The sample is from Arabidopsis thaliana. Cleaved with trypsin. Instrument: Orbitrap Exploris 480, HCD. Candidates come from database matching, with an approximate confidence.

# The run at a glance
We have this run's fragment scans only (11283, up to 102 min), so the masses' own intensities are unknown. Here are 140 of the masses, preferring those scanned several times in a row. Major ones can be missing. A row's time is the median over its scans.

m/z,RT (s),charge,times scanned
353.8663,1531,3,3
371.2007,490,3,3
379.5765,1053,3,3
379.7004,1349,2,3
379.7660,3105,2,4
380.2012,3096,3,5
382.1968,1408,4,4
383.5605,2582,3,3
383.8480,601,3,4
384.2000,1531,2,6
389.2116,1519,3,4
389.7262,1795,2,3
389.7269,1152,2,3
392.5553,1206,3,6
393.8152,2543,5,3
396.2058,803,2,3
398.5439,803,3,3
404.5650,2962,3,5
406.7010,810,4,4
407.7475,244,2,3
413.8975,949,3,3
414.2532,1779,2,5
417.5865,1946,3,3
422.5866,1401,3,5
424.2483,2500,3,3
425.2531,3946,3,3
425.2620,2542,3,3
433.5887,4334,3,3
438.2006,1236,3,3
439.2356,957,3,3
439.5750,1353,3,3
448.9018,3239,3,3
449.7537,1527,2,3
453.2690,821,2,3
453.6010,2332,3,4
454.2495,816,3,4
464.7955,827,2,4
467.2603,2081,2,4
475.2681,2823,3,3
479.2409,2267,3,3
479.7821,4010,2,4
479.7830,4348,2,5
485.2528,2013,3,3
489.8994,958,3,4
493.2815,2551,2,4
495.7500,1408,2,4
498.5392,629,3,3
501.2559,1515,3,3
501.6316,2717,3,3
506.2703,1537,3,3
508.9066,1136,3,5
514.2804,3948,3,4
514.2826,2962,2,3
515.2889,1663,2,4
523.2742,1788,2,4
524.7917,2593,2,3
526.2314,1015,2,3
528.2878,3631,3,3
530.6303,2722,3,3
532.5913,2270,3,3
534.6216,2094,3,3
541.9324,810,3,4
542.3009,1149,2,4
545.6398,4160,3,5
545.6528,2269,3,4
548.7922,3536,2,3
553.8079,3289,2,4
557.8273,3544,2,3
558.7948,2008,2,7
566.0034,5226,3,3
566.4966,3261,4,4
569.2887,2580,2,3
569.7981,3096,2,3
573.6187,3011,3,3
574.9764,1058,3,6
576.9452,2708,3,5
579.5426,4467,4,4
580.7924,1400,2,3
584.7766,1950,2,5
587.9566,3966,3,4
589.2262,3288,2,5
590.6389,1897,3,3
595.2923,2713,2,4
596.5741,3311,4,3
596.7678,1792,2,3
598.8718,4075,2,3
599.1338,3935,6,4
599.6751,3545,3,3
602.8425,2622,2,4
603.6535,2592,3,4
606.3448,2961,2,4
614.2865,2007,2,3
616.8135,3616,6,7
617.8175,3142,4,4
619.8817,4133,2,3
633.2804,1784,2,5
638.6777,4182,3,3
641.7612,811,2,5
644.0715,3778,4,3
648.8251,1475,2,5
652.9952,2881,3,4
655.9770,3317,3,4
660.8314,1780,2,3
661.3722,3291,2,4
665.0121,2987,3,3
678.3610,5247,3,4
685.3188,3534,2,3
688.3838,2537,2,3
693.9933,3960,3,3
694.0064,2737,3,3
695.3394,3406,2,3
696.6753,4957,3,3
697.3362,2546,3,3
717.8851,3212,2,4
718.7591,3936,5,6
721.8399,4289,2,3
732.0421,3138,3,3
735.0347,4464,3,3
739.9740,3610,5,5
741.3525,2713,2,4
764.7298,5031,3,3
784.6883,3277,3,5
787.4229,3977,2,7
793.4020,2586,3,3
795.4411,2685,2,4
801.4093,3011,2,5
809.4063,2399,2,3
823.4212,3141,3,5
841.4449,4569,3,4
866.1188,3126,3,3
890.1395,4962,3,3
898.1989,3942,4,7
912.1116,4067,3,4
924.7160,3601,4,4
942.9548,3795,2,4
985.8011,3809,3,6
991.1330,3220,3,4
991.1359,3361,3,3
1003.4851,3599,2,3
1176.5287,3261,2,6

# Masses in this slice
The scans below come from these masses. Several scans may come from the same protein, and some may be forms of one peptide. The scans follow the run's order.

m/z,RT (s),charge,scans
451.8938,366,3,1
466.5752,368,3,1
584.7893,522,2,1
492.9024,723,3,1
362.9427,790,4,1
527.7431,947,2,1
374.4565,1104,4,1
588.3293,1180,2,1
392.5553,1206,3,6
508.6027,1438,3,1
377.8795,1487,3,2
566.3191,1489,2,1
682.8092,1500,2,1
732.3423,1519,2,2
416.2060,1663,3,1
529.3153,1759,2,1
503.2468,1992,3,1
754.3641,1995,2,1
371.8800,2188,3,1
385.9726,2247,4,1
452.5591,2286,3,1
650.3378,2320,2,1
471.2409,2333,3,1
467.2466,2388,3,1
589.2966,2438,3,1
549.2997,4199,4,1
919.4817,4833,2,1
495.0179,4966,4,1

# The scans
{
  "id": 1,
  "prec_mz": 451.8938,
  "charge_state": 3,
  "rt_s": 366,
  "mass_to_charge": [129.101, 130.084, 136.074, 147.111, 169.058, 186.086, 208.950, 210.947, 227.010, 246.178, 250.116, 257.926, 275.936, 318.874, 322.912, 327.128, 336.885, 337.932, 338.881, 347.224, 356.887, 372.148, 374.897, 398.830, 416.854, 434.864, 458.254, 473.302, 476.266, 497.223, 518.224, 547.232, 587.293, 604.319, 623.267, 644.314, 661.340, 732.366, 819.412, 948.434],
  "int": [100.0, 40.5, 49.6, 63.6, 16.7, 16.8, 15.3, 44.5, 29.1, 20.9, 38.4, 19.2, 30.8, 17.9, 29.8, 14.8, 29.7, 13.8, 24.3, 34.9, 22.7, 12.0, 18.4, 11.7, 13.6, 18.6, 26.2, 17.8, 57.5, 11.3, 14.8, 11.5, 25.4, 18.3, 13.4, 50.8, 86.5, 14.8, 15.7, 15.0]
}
Fragment annotation:
| m/z | ion |
|---|---|
| 147.111 | y1 +K |
| 246.178 | y2 +V |
| 347.224 | y3 +T |
| 476.266 | y4 +E |
| 604.319 | y5 +Q |
| 661.340 | y6 +G |
| 819.412 | y8 +SA |
| 129.101 | y1-H2O |
| 130.084 | y1-NH3 |
| 458.254 | y4-H2O |
| 587.293 | y5-NH3 |
| 644.314 | y6-NH3 |
| 518.224 | b4-NH3 |
| 250.116 | a2 |
| 186.086 | GQ internal |
| 136.074 | Y immonium |
Call: NYKESAGQETVK
Conf.: 99%
From: Proteasome subunit alpha type-7-A (PAD1, P30186)

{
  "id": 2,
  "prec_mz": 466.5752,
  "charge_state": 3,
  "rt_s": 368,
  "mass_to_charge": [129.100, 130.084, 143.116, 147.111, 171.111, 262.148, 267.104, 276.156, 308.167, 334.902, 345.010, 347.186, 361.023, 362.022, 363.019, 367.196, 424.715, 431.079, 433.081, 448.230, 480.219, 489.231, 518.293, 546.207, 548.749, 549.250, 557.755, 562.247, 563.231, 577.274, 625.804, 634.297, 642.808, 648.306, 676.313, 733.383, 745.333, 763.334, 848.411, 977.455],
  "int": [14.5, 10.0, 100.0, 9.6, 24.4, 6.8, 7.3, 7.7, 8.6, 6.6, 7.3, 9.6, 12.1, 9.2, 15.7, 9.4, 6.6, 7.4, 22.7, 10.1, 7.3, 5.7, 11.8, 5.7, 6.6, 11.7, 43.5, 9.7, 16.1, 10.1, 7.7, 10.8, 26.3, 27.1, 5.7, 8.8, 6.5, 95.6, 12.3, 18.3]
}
Fragment annotation:
| m/z | ion |
|---|---|
| 147.111 | y1 +K |
| 518.293 | y4 +NRT |
| 733.383 | y6 +SQ |
| 367.196 | y6(2+) |
| 848.411 | y7 +D |
| 424.715 | y7(2+) |
| 977.455 | y8 +E |
| 489.231 | y8(2+) |
| 557.755 | y9(2+) +H |
| 642.808 | y11(2+) +GI |
| 171.111 | b2 +LG |
| 129.100 | y1-H2O |
| 130.084 | y1-NH3 |
| 480.219 | y8-H2O(2+) |
| 548.749 | y9-H2O(2+) |
| 549.250 | y9-NH3(2+) |
| 634.297 | y11-NH3(2+) |
| 143.116 | a2 |
| 267.104 | HE internal |
| 308.167 | GIH internal |
Call: LGIHEDSQNRTK
Conf.: 99%
From: Heat shock protein 90-2 (HSP90-2, P55737) (or a close relative)

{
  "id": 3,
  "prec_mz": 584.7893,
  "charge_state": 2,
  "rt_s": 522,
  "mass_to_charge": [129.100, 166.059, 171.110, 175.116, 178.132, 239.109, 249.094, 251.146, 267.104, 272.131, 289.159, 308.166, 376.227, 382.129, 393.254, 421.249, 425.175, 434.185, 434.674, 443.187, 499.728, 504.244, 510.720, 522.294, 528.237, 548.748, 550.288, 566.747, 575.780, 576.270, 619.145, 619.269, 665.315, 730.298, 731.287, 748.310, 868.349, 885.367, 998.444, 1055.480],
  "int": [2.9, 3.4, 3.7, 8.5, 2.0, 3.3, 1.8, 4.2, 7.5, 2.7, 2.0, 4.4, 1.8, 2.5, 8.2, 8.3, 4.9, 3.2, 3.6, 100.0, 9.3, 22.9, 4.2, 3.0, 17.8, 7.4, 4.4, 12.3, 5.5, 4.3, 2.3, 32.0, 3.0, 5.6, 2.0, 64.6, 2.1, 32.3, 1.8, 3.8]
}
Relative to scan 2, the neutral mass is about 229.14 Da lighter. Recurring here: that scan's b2. Moved by the same mass, divided by the ion's charge: that scan's y4 to 289.159 (y2 here), y6 to 504.244 (y4 here), y7 to 619.269 (y5 here), y8 to 748.310 (y6 here), y9(2+) to 443.187 (y7(2+) here).
Fragment annotation:
| m/z | ion |
|---|---|
| 175.116 | y1 +R |
| 289.159 | y2 +N |
| 504.244 | y4 +SQ |
| 619.269 | y5 +D |
| 748.310 | y6 +E |
| 885.367 | y7 +H |
| 443.187 | y7(2+) |
| 998.444 | y8 +I |
| 499.728 | y8(2+) |
| 528.237 | y9(2+) +G |
| 171.110 | b2 +LG |
| 421.249 | b4 +IH |
| 550.288 | b5 +E |
| 665.315 | b6 +D |
| 272.131 | y2-NH3 |
| 730.298 | y6-H2O |
| 731.287 | y6-NH3 |
| 434.185 | y7-H2O(2+) |
| 434.674 | y7-NH3(2+) |
| 393.254 | a4 |
| 522.294 | a5 |
| 575.780 | prec-H2O(2+) |
| 576.270 | prec-NH3(2+) |
| 239.109 | HE-CO internal |
| 249.094 | HE-H2O internal |
| 251.146 | IH internal |
| 267.104 | HE internal |
| 308.166 | GIH internal |
| 382.129 | HED internal |
Call: LGIHEDSQNR
Conf.: 99%
From: Heat shock protein 90-2 (HSP90-2, P55737) (or a close relative)

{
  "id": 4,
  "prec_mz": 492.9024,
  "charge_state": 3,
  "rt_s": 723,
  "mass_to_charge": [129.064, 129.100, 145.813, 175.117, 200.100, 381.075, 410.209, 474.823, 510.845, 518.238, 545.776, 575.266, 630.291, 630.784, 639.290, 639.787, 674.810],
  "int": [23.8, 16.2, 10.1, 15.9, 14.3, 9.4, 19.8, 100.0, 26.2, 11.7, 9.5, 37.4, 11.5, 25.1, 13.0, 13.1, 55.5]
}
Fragment annotation:
| m/z | ion |
|---|---|
| 175.117 | y1 +R |
| 410.209 | y6(2+) |
| 575.266 | y9(2+) +NTD |
| 639.290 | y10(2+) +Q |
| 674.810 | y11(2+) +A |
| 129.064 | b2 +GA |
| 200.100 | b3 +A |
| 630.291 | y10-H2O(2+) |
| 630.784 | y10-NH3(2+) |
| 639.787 | y10(2+)+i |
Call: GAAQNTDRWTSNR
Conf.: 90%
From: Eukaryotic translation initiation factor 3 subunit A (TIF3A1, Q9LD55)

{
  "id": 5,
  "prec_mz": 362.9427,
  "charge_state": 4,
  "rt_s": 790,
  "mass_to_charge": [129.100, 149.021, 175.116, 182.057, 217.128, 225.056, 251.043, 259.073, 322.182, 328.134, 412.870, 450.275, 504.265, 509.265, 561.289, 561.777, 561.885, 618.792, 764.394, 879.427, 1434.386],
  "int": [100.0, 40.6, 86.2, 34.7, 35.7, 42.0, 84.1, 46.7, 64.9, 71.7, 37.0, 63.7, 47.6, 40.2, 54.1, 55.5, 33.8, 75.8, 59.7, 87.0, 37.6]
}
Fragment annotation:
| m/z | ion |
|---|---|
| 175.116 | y1 +R |
| 322.182 | y2 +F |
| 450.275 | y3 +K |
| 764.394 | y6 +NAE |
| 879.427 | y7 +D |
| 504.265 | y8(2+) +K |
| 561.289 | y9(2+) +N |
| 618.792 | y10(2+) +D |
| 412.870 | y10(3+) |
| 217.128 | y3-NH3(2+) |
Call: VIDNKDNAEKFR
Conf.: 99%
From: T-complex protein 1 subunit beta (CCT2, Q940P8)

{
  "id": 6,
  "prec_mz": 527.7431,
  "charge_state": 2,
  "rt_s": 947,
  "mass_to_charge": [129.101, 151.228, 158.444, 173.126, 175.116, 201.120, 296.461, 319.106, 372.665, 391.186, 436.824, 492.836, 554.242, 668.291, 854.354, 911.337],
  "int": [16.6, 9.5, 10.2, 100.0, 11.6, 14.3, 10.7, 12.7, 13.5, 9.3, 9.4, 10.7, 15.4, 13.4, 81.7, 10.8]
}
Fragment annotation:
| m/z | ion |
|---|---|
| 175.116 | y1 +R |
| 391.186 | y3 +SE |
| 554.242 | y4 +Y |
| 668.291 | y5 +N |
| 854.354 | y7 +GE |
| 201.120 | b2 +SL |
| 173.126 | a2 |
Call: SLGENYSER
Conf.: 99%
From: Prohibitin-1, mitochondrial (PHB1, O49460)

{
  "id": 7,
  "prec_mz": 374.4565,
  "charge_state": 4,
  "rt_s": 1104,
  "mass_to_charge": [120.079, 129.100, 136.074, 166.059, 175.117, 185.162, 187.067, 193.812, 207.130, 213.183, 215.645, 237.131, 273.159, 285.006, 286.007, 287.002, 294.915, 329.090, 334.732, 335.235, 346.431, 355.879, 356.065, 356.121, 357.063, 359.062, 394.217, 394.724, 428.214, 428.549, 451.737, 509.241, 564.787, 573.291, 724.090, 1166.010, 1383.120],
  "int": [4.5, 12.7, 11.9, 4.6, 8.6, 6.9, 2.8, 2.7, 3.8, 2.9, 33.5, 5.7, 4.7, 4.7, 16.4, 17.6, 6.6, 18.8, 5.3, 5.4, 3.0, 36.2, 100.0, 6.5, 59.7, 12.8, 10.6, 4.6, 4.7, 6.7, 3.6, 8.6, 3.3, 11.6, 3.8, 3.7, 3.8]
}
Fragment annotation:
| m/z | ion |
|---|---|
| 175.117 | y1 +R |
| 215.645 | y3(2+) +VR |
| 273.159 | y4(2+) +D |
| 394.217 | y6(2+) +IE |
| 451.737 | y7(2+) +D |
| 509.241 | y8(2+) +D |
| 573.291 | y9(2+) +K |
| 428.214 | y10(3+) +H |
| 207.130 | y3-NH3(2+) |
| 564.787 | y9-NH3(2+) |
| 185.162 | a2 |
| 428.549 | y10(3+)+i |
Call: LVHKDDIEDVRR
Conf.: 99%
From: Calcium-dependent protein kinase 3 (CPK3, Q42479)

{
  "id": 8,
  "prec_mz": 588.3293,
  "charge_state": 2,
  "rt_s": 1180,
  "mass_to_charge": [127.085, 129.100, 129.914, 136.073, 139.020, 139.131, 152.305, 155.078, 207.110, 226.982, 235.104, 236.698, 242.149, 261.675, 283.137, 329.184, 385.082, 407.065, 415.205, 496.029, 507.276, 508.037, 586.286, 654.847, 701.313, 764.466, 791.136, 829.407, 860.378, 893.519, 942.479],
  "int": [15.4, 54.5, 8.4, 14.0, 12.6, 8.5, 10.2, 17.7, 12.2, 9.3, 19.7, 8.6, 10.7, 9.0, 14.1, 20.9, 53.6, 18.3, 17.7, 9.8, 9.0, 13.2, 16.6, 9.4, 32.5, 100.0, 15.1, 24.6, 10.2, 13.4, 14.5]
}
Fragment annotation:
| m/z | ion |
|---|---|
| 764.466 | y7 |
| 893.519 | y8 +E |
| 283.137 | b3 +GPQ |
| 127.085 | a2 |
Call: GPQEPPKLGPR
Conf.: 60%
From: Photosystem I reaction center subunit VI-1, chloroplastic (PSAH1, Q9SUI7) (or a close relative), if the peptide is right

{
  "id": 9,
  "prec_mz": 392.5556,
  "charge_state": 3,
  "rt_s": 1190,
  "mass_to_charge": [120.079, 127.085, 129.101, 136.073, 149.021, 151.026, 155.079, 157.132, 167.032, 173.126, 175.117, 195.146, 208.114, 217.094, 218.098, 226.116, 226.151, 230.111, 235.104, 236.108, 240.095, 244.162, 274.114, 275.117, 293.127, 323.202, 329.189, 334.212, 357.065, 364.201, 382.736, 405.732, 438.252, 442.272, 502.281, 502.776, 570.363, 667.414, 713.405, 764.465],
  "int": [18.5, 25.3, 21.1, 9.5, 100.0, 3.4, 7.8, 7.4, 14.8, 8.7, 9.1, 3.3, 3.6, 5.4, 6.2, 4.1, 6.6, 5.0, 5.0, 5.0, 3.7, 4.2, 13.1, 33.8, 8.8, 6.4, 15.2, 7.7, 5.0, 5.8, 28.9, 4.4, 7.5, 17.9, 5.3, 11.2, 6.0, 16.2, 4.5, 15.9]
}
Fragment annotation:
| m/z | ion |
|---|---|
| 175.117 | y1 +R |
| 329.189 | y3 +GP |
| 442.272 | y4 +L |
| 570.363 | y5 +K |
| 667.414 | y6 +P |
| 334.212 | y6(2+) |
| 764.465 | y7 +P |
| 382.736 | y7(2+) |
| 155.079 | b2 +GP |
| 438.252 | y8-H2O(2+) |
| 502.281 | y9-H2O(2+) |
| 502.776 | y9-NH3(2+) |
| 127.085 | a2 |
| 323.202 | PPK internal |
Call: GPQEPPKLGPR
Conf.: 99%
From: Photosystem I reaction center subunit VI-1, chloroplastic (PSAH1, Q9SUI7) (or a close relative)

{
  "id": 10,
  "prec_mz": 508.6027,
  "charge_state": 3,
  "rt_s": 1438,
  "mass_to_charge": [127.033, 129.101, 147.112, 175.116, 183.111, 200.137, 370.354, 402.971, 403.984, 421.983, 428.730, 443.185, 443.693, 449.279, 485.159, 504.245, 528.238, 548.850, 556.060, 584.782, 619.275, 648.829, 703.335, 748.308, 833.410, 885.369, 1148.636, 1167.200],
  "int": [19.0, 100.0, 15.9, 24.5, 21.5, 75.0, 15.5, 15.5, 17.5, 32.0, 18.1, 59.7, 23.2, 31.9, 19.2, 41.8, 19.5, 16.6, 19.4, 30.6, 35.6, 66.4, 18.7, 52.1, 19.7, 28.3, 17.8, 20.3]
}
Relative to scan 3, the neutral mass is about 355.22 Da heavier. Recurring here: scan 3's y1, y4, y5, y6, y7, y7(2+) and y9(2+).
Fragment annotation:
| m/z | ion |
|---|---|
| 175.116 | y1 +R |
| 504.245 | y4 +SQN |
| 619.275 | y5 +D |
| 748.308 | y6 +E |
| 885.369 | y7 +H |
| 443.185 | y7(2+) |
| 528.238 | y9(2+) +GI |
| 584.782 | y10(2+) +L |
| 648.829 | y11(2+) +K |
| 200.137 | a2 |
Call: NLKLGIHEDSQNR
Conf.: 99%
From: Heat shock protein 90-2 (HSP90-2, P55737) (or a close relative)

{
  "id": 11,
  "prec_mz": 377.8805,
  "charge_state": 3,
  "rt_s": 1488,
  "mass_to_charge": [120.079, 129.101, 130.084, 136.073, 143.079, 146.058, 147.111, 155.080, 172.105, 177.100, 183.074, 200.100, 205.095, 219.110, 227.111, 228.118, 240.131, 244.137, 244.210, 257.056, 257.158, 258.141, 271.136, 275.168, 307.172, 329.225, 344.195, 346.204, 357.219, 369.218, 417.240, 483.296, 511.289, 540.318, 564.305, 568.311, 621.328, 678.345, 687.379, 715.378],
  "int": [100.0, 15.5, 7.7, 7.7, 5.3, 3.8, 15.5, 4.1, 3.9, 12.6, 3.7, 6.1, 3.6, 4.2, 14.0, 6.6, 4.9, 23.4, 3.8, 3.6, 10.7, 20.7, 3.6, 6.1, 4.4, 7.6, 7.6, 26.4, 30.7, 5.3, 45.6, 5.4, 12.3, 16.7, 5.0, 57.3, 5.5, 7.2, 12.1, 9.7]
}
Fragment annotation:
| m/z | ion |
|---|---|
| 147.111 | y1 +K |
| 275.168 | y2 +Q |
| 346.204 | y3 +A |
| 417.240 | y4 +A |
| 564.305 | y5 +F |
| 621.328 | y6 +G |
| 678.345 | y7 +G |
| 244.137 | b2 +SR |
| 357.219 | b3 +L |
| 511.289 | b5 +PG |
| 568.311 | b6 +G |
| 715.378 | b7 +F |
| 129.101 | y1-H2O |
| 130.084 | y1-NH3 |
| 257.158 | y2-H2O |
| 258.141 | y2-NH3 |
| 227.111 | b2-NH3 |
| 329.225 | a3 |
| 483.296 | a5 |
| 540.318 | a6 |
| 687.379 | a7 |
| 143.079 | AA internal |
| 155.080 | PG internal |
| 172.105 | AQ-CO internal |
| 177.100 | GF-CO internal |
| 200.100 | AQ internal |
| 205.095 | GF internal |
| 219.110 | FA internal |
| 271.136 | AAQ internal |
| 120.079 | F immonium |
Call: SRLPGGFAAQK
Conf.: 99%
From: Small ribosomal subunit protein uS9c (RPS9, Q9XJ27)

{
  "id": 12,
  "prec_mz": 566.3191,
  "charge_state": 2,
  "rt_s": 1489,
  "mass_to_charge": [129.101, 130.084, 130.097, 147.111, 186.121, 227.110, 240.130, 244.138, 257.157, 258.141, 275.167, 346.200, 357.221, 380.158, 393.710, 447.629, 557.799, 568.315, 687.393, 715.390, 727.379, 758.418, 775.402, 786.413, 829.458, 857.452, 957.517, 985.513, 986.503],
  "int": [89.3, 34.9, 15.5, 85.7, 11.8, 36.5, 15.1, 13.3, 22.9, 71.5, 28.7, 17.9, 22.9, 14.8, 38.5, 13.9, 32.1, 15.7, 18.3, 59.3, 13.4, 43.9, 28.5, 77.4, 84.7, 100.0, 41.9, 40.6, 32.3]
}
The same neutral mass as scan 11, in a different charge state and at about the same time. Shared peaks include scan 11's b2, b3, b6, b7, y1, y2 and y3.
Fragment annotation:
| m/z | ion |
|---|---|
| 147.111 | y1 +K |
| 275.167 | y2 +Q |
| 346.200 | y3 +A |
| 775.402 | y8 |
| 244.138 | b2 +SR |
| 357.221 | b3 +L |
| 568.315 | b6 +PGG |
| 715.390 | b7 +F |
| 786.413 | b8 +A |
| 393.710 | b8(2+) |
| 857.452 | b9 +A |
| 985.513 | b10 +Q |
| 129.101 | y1-H2O |
| 130.084 | y1-NH3 |
| 257.157 | y2-H2O |
| 258.141 | y2-NH3 |
| 227.110 | b2-NH3 |
| 758.418 | a8 |
| 829.458 | a9 |
| 957.517 | a10 |
| 557.799 | prec-NH3(2+) |
Call: SRLPGGFAAQK
Conf.: 99%
From: Small ribosomal subunit protein uS9c (RPS9, Q9XJ27)

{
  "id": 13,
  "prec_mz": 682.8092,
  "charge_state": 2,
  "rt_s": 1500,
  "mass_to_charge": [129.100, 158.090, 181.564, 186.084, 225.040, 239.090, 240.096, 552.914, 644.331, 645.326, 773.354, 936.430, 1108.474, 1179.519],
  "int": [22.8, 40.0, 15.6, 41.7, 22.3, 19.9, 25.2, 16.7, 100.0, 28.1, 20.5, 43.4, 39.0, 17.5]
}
Fragment annotation:
| m/z | ion |
|---|---|
| 644.331 | y6 |
| 773.354 | y7 +E |
| 936.430 | y8 +Y |
| 1108.474 | y10 +GD |
| 1179.519 | y11 +A |
| 186.084 | b2 +NA |
| 240.096 | b3-NH3 |
| 158.090 | a2 |
Call: NAAGDYEPGEVSR
Conf.: 90%
From: RNA-binding protein-like protein (At4g28990, F4JM55)

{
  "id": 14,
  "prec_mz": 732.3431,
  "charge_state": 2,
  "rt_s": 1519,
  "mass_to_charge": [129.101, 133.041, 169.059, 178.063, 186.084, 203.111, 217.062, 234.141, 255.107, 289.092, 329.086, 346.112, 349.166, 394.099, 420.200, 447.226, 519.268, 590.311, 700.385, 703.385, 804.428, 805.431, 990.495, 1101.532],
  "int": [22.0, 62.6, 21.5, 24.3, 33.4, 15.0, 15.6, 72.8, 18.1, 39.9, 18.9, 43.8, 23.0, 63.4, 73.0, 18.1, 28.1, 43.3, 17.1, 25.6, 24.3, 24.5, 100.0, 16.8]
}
Fragment annotation:
| m/z | ion |
|---|---|
| 234.141 | y2 +SK |
| 349.166 | y3 +D |
| 420.200 | y4 +A |
| 519.268 | y5 +V |
| 703.385 | y7 +LA |
| 804.428 | y8 +T |
| 990.495 | y10 +GE |
| 186.084 | b2 +AN |
| 346.112 | b3 +C(cam) |
| 129.101 | y1-H2O |
| 1101.532 | y11-NH3 |
| 169.059 | b2-NH3 |
| 329.086 | b3-NH3 |
| 289.092 | C(cam)Q internal |
| 133.041 | C(cam) immonium |
| 805.431 | y8+i |
Call: ANC(cam)QGETLAVADSK
Conf.: 99%
From: Probable nucleolar protein 5-2 (NOP5-2, Q9MAB3)

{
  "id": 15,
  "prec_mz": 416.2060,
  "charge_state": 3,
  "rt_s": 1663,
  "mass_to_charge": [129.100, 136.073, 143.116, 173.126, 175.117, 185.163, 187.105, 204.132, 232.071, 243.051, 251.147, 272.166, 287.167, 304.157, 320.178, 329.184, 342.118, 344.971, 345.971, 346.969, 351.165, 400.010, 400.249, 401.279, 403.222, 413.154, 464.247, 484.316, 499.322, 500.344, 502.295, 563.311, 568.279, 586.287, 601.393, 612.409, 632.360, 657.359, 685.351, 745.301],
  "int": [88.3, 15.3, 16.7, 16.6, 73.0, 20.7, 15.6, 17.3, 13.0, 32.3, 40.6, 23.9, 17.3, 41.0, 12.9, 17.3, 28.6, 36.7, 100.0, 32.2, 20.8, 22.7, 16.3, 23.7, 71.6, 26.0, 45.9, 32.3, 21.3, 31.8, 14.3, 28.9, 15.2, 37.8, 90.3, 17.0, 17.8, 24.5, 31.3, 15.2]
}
Fragment annotation:
| m/z | ion |
|---|---|
| 175.117 | y1 +R |
| 304.157 | y2 +E |
| 403.222 | y3 +V |
| 502.295 | y4 +V |
| 251.147 | b2 +LH |
| 745.301 | b6 |
| 136.073 | Y immonium |
Call: LHTYDDVVER
Conf.: 99%
From: Ubiquitin C-terminal hydrolase 13 (UBP13, Q84WU2)

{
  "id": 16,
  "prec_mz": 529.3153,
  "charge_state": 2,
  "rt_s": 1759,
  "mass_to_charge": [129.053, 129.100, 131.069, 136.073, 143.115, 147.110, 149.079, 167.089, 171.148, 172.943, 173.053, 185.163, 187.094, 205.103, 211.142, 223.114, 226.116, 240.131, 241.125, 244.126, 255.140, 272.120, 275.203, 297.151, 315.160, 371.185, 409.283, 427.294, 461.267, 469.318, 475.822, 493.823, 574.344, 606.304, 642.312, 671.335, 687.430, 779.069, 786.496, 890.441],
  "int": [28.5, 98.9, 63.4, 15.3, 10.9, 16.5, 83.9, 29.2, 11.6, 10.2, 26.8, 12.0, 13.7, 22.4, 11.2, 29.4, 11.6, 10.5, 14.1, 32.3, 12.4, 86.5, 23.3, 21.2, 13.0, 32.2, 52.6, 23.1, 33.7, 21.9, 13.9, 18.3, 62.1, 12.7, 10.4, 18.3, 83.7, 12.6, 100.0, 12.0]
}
Fragment annotation:
| m/z | ion |
|---|---|
| 147.110 | y1 +K |
| 275.203 | y2 +K |
| 461.267 | y4 +GE |
| 574.344 | y5 +I |
| 687.430 | y6 +L |
| 786.496 | y7 +V |
| 173.053 | b2 +DG |
| 272.120 | b3 +V |
| 371.185 | b4 +V |
| 129.100 | y1-H2O |
| 244.126 | a3 |
| 297.151 | GEK-H2O internal |
| 315.160 | GEK internal |
Call: DGVVLIGEKK
Conf.: 99%
From: Proteasome subunit alpha type-4-A (PAC1, O81148)

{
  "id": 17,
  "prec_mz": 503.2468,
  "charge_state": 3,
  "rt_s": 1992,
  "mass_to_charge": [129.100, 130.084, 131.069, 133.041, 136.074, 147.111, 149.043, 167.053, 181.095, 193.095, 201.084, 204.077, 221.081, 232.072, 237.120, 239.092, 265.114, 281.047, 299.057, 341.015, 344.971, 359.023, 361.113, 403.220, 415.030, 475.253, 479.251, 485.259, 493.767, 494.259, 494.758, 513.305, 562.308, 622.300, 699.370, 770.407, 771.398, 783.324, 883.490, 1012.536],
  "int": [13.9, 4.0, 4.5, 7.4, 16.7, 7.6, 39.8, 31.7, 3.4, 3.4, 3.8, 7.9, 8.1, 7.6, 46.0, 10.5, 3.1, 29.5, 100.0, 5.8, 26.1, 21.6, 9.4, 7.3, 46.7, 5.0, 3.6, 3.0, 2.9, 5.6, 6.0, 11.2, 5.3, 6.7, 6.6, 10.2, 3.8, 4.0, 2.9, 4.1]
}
Fragment annotation:
| m/z | ion |
|---|---|
| 147.111 | y1 +K |
| 562.308 | y5 |
| 699.370 | y6 +H |
| 770.407 | y7 +A |
| 883.490 | y8 +I |
| 1012.536 | y9 +E |
| 622.300 | y11(2+) +C(cam)A |
| 265.114 | b2 +TY |
| 129.100 | y1-H2O |
| 130.084 | y1-NH3 |
| 237.120 | a2 |
| 133.041 | C(cam) immonium |
| 136.074 | Y immonium |
Call: TYC(cam)AEIAHNISTK
Conf.: 99%
From: Large ribosomal subunit protein eL32y (RPL32B, Q9FHG2)

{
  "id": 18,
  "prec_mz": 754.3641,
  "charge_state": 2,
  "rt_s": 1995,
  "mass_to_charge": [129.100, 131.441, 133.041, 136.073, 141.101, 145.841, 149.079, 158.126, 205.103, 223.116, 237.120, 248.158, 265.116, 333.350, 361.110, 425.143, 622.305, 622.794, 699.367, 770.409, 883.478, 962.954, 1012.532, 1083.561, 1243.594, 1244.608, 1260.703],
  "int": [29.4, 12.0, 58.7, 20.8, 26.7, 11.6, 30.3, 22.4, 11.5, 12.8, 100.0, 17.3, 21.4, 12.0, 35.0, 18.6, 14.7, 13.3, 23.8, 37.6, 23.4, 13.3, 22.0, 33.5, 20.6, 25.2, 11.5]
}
Same neutral mass as scan 17, in a different charge state and at about the same time. Shared peaks include scan 17's b2, y6, y7, y8, y9 and y11(2+).
Fragment annotation:
| m/z | ion |
|---|---|
| 248.158 | y2 +TK |
| 699.367 | y6 |
| 770.409 | y7 +A |
| 883.478 | y8 +I |
| 1012.532 | y9 +E |
| 1083.561 | y10 +A |
| 1243.594 | y11 +C(cam) |
| 622.305 | y11(2+) |
| 265.116 | b2 +TY |
| 425.143 | b3 +C(cam) |
| 129.100 | y1-H2O |
| 237.120 | a2 |
| 133.041 | C(cam) immonium |
| 136.073 | Y immonium |
| 1244.608 | y11+i |
Call: TYC(cam)AEIAHNISTK
Conf.: 99%
From: Large ribosomal subunit protein eL32y (RPL32B, Q9FHG2)

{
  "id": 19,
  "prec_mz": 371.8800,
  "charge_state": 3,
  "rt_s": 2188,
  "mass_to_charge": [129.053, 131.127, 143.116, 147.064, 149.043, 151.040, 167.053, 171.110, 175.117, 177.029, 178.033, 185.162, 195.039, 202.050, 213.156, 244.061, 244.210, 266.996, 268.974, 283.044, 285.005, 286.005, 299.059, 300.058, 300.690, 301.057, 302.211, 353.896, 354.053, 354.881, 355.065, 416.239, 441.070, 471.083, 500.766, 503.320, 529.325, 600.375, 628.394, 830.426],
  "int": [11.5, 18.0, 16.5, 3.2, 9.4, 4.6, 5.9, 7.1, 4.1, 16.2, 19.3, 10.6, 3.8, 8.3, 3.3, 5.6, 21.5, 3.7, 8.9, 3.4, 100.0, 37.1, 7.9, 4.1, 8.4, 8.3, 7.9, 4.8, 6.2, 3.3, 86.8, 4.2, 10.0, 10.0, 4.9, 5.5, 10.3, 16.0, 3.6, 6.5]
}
Fragment annotation:
| m/z | ion |
|---|---|
| 175.117 | y1 +R |
| 503.320 | y4 +SKL |
| 600.375 | y5 +P |
| 300.690 | y5(2+) |
| 830.426 | y7 +DD |
| 500.766 | y9(2+) +GL |
| 171.110 | b2 +LG |
| 143.116 | a2 |
Call: LGLDDPSKLR
Conf.: 90%
From: Ubiquitin C-terminal hydrolase 13 (UBP13, Q84WU2) (or a close relative)

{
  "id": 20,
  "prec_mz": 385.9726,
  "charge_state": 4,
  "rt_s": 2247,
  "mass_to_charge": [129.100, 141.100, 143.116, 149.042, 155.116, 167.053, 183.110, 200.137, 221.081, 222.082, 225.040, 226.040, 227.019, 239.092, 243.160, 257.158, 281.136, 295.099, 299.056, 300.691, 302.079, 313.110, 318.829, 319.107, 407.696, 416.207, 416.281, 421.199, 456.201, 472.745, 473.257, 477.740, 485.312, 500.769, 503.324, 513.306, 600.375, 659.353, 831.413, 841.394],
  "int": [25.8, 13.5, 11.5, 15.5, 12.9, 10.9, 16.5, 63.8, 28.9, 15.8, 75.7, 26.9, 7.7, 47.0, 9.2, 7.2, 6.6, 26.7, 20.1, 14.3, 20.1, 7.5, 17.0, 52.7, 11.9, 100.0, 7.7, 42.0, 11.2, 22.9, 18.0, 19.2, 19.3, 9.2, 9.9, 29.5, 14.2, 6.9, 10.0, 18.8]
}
Relative to scan 19, the neutral mass is about 427.24 Da heavier. Shared peaks include that scan's y4, y5, y5(2+) and y9(2+).
Fragment annotation:
| m/z | ion |
|---|---|
| 503.324 | y4 |
| 600.375 | y5 +P |
| 300.691 | y5(2+) |
| 500.769 | y9(2+) |
| 200.137 | y3-NH3(2+) |
| 485.312 | y4-H2O |
| 243.160 | y4-H2O(2+) |
| 143.116 | a2 |
Call: VAEKLGLDDPSKLR
Conf.: 60%
From: Ubiquitin C-terminal hydrolase 13 (UBP13, Q84WU2) (or a close relative), if the peptide is right

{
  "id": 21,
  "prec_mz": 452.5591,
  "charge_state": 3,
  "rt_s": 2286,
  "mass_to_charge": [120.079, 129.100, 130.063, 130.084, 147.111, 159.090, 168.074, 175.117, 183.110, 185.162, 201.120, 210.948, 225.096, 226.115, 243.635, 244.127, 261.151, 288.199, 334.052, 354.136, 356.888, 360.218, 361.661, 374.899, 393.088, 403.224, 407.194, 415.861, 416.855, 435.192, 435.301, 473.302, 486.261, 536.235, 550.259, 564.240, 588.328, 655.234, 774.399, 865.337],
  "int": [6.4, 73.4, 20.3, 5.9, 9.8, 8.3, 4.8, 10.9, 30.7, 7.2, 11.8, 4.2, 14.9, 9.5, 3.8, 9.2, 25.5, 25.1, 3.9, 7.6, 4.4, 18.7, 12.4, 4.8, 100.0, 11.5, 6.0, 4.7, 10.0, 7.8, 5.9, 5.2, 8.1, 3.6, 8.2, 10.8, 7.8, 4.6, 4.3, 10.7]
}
Fragment annotation:
| m/z | ion |
|---|---|
| 147.111 | y1 +K |
| 261.151 | y2 +N |
| 360.218 | y3 +V |
| 473.302 | y4 +L |
| 588.328 | y5 +D |
| 774.399 | y6 +W |
| 129.100 | y1-H2O |
| 130.084 | y1-NH3 |
| 244.127 | y2-NH3 |
| 435.192 | b4-H2O |
| 564.240 | b5-H2O |
| 865.337 | b7-H2O |
| 201.120 | a2 |
| 354.136 | SHE internal |
| 159.090 | W immonium |
Call: EVSHEWDLVNK
Conf.: 99%
From: Heat shock protein 90-2 (HSP90-2, P55737) (or a close relative)

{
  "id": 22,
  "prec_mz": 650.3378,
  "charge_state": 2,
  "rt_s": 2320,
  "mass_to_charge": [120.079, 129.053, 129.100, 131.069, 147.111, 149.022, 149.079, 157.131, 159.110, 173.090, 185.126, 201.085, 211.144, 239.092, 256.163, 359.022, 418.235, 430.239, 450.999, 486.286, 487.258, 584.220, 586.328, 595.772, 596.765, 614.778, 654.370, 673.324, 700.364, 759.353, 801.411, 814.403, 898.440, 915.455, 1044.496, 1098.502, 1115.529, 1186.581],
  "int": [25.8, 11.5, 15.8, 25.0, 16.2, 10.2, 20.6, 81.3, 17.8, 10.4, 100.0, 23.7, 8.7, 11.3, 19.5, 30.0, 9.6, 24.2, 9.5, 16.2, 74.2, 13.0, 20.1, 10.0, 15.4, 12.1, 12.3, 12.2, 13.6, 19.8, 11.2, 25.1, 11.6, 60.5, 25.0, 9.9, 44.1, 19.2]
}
Fragment annotation:
| m/z | ion |
|---|---|
| 147.111 | y1 +K |
| 430.239 | y3 +PW |
| 487.258 | y4 +G |
| 586.328 | y5 +V |
| 700.364 | y6 +N |
| 814.403 | y7 +N |
| 915.455 | y8 +T |
| 1044.496 | y9 +E |
| 1115.529 | y10 +A |
| 1186.581 | y11 +A |
| 185.126 | b2 +LA |
| 256.163 | b3 +A |
| 129.100 | y1-H2O |
| 898.440 | y8-NH3 |
| 1098.502 | y10-NH3 |
| 157.131 | a2 |
| 173.090 | AE-CO internal |
| 201.085 | AE internal |
Call: LAAETNNVGPWK
Conf.: 99%
From: hypothetical protein (AT9943_LOCUS17021, A0A7G2F1H0)

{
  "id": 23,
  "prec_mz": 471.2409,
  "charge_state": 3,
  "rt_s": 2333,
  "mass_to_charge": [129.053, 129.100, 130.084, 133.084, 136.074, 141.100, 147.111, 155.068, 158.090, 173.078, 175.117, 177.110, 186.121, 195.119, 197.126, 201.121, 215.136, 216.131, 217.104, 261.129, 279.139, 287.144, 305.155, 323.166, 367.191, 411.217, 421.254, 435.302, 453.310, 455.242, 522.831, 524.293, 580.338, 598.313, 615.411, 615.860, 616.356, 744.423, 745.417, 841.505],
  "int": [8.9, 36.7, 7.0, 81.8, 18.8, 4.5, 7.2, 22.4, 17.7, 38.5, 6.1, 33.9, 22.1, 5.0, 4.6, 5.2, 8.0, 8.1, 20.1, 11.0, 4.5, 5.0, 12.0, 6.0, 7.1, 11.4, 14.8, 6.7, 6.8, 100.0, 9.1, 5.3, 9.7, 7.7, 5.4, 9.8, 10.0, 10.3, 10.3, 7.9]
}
Fragment annotation: nothing assigned
Call: no peptide assigned

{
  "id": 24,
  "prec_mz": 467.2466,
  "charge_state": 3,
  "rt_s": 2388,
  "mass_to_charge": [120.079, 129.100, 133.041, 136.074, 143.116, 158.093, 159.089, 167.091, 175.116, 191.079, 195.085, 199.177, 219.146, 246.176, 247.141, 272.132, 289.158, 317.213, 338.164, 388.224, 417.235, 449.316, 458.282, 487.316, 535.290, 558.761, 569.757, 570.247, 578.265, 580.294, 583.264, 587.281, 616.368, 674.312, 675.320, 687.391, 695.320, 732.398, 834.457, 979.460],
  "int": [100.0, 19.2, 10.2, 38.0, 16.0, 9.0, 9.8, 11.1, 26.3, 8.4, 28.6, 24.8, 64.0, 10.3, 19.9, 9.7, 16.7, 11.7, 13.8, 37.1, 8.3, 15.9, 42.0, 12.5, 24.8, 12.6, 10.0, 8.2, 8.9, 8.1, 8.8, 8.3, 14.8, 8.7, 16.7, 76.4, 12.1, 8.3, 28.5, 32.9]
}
Fragment annotation:
| m/z | ion |
|---|---|
| 175.116 | y1 +R |
| 289.158 | y2 +N |
| 388.224 | y3 +V |
| 535.290 | y4 +F |
| 695.320 | y5 +C(cam) |
| 979.460 | y8 +GIN |
| 558.761 | y9(2+) +H |
| 587.281 | y10(2+) +G |
| 158.093 | y1-NH3 |
| 272.132 | y2-NH3 |
| 687.391 | b7-H2O |
| 199.177 | a2 |
| 167.091 | GH-CO internal |
| 195.085 | GH internal |
| 219.146 | FV-CO internal |
| 247.141 | FV internal |
| 120.079 | F immonium |
| 133.041 | C(cam) immonium |
Call: IIGHGINC(cam)FVNR
Conf.: 99%
From: T-complex protein 1 subunit beta (CCT2, Q940P8)

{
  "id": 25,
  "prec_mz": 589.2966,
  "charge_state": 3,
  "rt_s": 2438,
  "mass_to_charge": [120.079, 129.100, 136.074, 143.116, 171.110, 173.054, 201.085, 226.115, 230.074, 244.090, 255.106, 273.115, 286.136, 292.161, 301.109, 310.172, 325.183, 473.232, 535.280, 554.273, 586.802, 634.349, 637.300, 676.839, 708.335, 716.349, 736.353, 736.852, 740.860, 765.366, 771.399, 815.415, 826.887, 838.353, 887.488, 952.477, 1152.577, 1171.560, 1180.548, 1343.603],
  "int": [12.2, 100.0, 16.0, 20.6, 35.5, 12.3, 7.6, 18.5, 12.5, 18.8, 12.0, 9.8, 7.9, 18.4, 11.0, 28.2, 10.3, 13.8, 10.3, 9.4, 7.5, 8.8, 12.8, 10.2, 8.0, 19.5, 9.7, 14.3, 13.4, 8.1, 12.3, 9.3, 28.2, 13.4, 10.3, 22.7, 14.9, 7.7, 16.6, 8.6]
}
Fragment annotation:
| m/z | ion |
|---|---|
| 310.172 | y2 +KY |
| 473.232 | y3 +Y |
| 716.349 | y5 +KD |
| 815.415 | y6 +V |
| 952.477 | y7 +H |
| 1152.577 | y9 +SL |
| 676.839 | y11(2+) +AE |
| 740.860 | y13(2+) +GA |
| 826.887 | y15(2+) +GD |
| 171.110 | b2 +LG |
| 286.136 | b3 +D |
| 292.161 | y2-H2O |
| 143.116 | a2 |
| 230.074 | GDG internal |
| 244.090 | DGA internal |
| 301.109 | GDGA internal |
| 535.280 | KDYK internal |
| 136.074 | Y immonium |
Call: LGDGAAESLHVKDYKY
Conf.: 99%
From: Fructose-bisphosphate aldolase 8, cytosolic (FBA8, Q9LF98)

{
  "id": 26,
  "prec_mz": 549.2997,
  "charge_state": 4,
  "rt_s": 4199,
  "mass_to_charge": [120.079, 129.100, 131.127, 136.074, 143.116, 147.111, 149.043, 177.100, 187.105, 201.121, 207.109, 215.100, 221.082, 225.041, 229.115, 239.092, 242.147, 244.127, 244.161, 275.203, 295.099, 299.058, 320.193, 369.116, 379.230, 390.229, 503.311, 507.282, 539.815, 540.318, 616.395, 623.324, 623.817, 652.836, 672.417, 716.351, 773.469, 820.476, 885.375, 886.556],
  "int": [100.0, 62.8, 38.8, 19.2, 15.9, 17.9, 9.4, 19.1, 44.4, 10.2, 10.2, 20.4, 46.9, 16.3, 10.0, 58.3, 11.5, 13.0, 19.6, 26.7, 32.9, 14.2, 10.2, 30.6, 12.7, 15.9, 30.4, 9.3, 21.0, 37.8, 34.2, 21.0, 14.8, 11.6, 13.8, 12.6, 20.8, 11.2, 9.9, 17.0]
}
Fragment annotation:
| m/z | ion |
|---|---|
| 147.111 | y1 +K |
| 275.203 | y2 +K |
| 390.229 | y3 +D |
| 503.311 | y4 +L |
| 616.395 | y5 +I |
| 820.476 | y7 +GF |
| 540.318 | b6 |
| 623.324 | b12(2+) |
| 716.351 | b14(2+) +EG |
| 129.100 | y1-H2O |
| 187.105 | y3-NH3(2+) |
| 120.079 | F immonium |
Call: KPGGSLKDSFLDEGFILDKK
Conf.: 90%
From: T-complex protein 1 subunit beta (CCT2, Q940P8)

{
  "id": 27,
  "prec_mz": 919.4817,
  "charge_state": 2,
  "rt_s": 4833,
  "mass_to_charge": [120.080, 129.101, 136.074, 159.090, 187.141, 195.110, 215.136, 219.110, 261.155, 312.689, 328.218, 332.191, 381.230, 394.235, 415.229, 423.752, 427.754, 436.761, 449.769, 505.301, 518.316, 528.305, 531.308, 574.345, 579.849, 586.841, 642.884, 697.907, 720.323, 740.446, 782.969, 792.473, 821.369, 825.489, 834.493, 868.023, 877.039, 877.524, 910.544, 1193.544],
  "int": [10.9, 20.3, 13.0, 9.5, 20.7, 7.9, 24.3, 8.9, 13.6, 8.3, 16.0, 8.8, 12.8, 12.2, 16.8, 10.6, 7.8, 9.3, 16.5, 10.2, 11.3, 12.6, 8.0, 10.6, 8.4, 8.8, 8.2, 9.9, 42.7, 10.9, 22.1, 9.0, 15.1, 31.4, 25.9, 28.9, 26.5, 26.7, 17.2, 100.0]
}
Fragment annotation:
| m/z | ion |
|---|---|
| 720.323 | y6 |
| 821.369 | y7 +T |
| 1193.544 | y11 |
| 215.136 | b2 +TI |
| 328.218 | b3 +L |
| 129.101 | y1-H2O |
| 528.305 | b5-H2O |
| 187.141 | a2 |
| 332.191 | LFA internal |
| 415.229 | FAVP internal |
| 120.080 | F immonium |
Call: TILFAVPGAFTPTC(cam)SQK
Conf.: 90%
From: Peroxiredoxin-2E, chloroplastic (PRXIIE, Q949U7)

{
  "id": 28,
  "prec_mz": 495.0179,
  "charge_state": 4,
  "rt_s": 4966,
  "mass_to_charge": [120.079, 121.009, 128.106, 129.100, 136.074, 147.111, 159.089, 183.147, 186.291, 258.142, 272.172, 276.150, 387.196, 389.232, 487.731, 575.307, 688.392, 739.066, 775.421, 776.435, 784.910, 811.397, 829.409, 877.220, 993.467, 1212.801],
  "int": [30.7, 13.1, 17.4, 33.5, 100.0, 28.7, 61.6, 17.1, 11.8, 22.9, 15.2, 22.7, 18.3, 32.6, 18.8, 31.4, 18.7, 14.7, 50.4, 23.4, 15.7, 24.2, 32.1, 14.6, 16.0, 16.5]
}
Fragment annotation:
| m/z | ion |
|---|---|
| 147.111 | y1 +K |
| 276.150 | y2 +E |
| 389.232 | y3 +I |
| 575.307 | y4 +W |
| 688.392 | y5 +L |
| 775.421 | y6 +S |
| 829.409 | b7 |
| 129.100 | y1-H2O |
| 258.142 | y2-H2O |
| 811.397 | b7-H2O |
| 487.731 | b8-H2O(2+) |
| 387.196 | SLW internal |
| 120.079 | F immonium |
| 136.074 | Y immonium |
| 159.089 | W immonium |
Call: KHSEFISYPISLWIEK
Conf.: 90%
From: Heat shock protein 90-2 (HSP90-2, P55737) (or a close relative)

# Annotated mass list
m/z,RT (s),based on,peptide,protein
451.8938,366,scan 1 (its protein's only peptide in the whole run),NYKESAGQETVK,PAD1 (rests on one peptide)
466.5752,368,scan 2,LGIHEDSQNRTK,HSP90-2 (or a close relative)
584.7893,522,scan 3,LGIHEDSQNR,HSP90-2 (or a close relative)
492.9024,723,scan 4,GAAQNTDRWTSNR,TIF3A1
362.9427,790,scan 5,VIDNKDNAEKFR,CCT2
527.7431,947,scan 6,SLGENYSER,PHB1
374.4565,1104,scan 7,LVHKDDIEDVRR,CPK3
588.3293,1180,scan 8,GPQEPPKLGPR (uncertain),"PSAH1 (or a close relative), if the peptide is right"
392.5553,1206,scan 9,GPQEPPKLGPR,PSAH1 (or a close relative)
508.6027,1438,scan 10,NLKLGIHEDSQNR,HSP90-2 (or a close relative)
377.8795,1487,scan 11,SRLPGGFAAQK,RPS9
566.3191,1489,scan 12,SRLPGGFAAQK,RPS9
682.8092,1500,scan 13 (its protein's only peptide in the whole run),NAAGDYEPGEVSR,RNA-binding protein-like protein (F4JM55) (rests on one peptide)
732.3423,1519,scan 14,ANC(cam)QGETLAVADSK,NOP5-2
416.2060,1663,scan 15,LHTYDDVVER,UBP13
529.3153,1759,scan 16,DGVVLIGEKK,PAC1
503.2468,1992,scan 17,TYC(cam)AEIAHNISTK,RPL32B
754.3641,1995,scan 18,TYC(cam)AEIAHNISTK,RPL32B
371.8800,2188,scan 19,LGLDDPSKLR,UBP13 (or a close relative)
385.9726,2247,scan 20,VAEKLGLDDPSKLR (uncertain),"UBP13 (or a close relative), if the peptide is right"
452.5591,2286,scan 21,EVSHEWDLVNK,HSP90-2 (or a close relative)
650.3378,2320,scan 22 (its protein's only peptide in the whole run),LAAETNNVGPWK,hypothetical protein (A0A7G2F1H0) (rests on one peptide)
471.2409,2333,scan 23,unlabelled,-
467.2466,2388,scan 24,IIGHGINC(cam)FVNR,CCT2
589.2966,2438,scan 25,LGDGAAESLHVKDYKY,FBA8
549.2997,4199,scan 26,KPGGSLKDSFLDEGFILDKK,CCT2
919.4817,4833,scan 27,TILFAVPGAFTPTC(cam)SQK,PRXIIE
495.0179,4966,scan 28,KHSEFISYPISLWIEK,HSP90-2 (or a close relative)

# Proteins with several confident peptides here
- Scans 2, 3, 10, 21 and 28: 5 peptides of Heat shock protein 90-2 (HSP90-2, P55737). These scans cover residues 197-212, 253-263 and 415-429 of its 699 residues. Each could also come from a close relative.
- Scans 5, 24 and 26: 3 peptides of T-complex protein 1 subunit beta (CCT2, Q940P8). These scans cover residues 140-151, 199-218 and 277-288 of its 527 residues.
- Scans 15 and 19: 2 peptides of Ubiquitin C-terminal hydrolase 13 (UBP13, Q84WU2). These scans cover residues 823-832 and 837-846 of its 1115 residues. 1 of the peptides could also come from a close relative. Scan 20 may belong here too.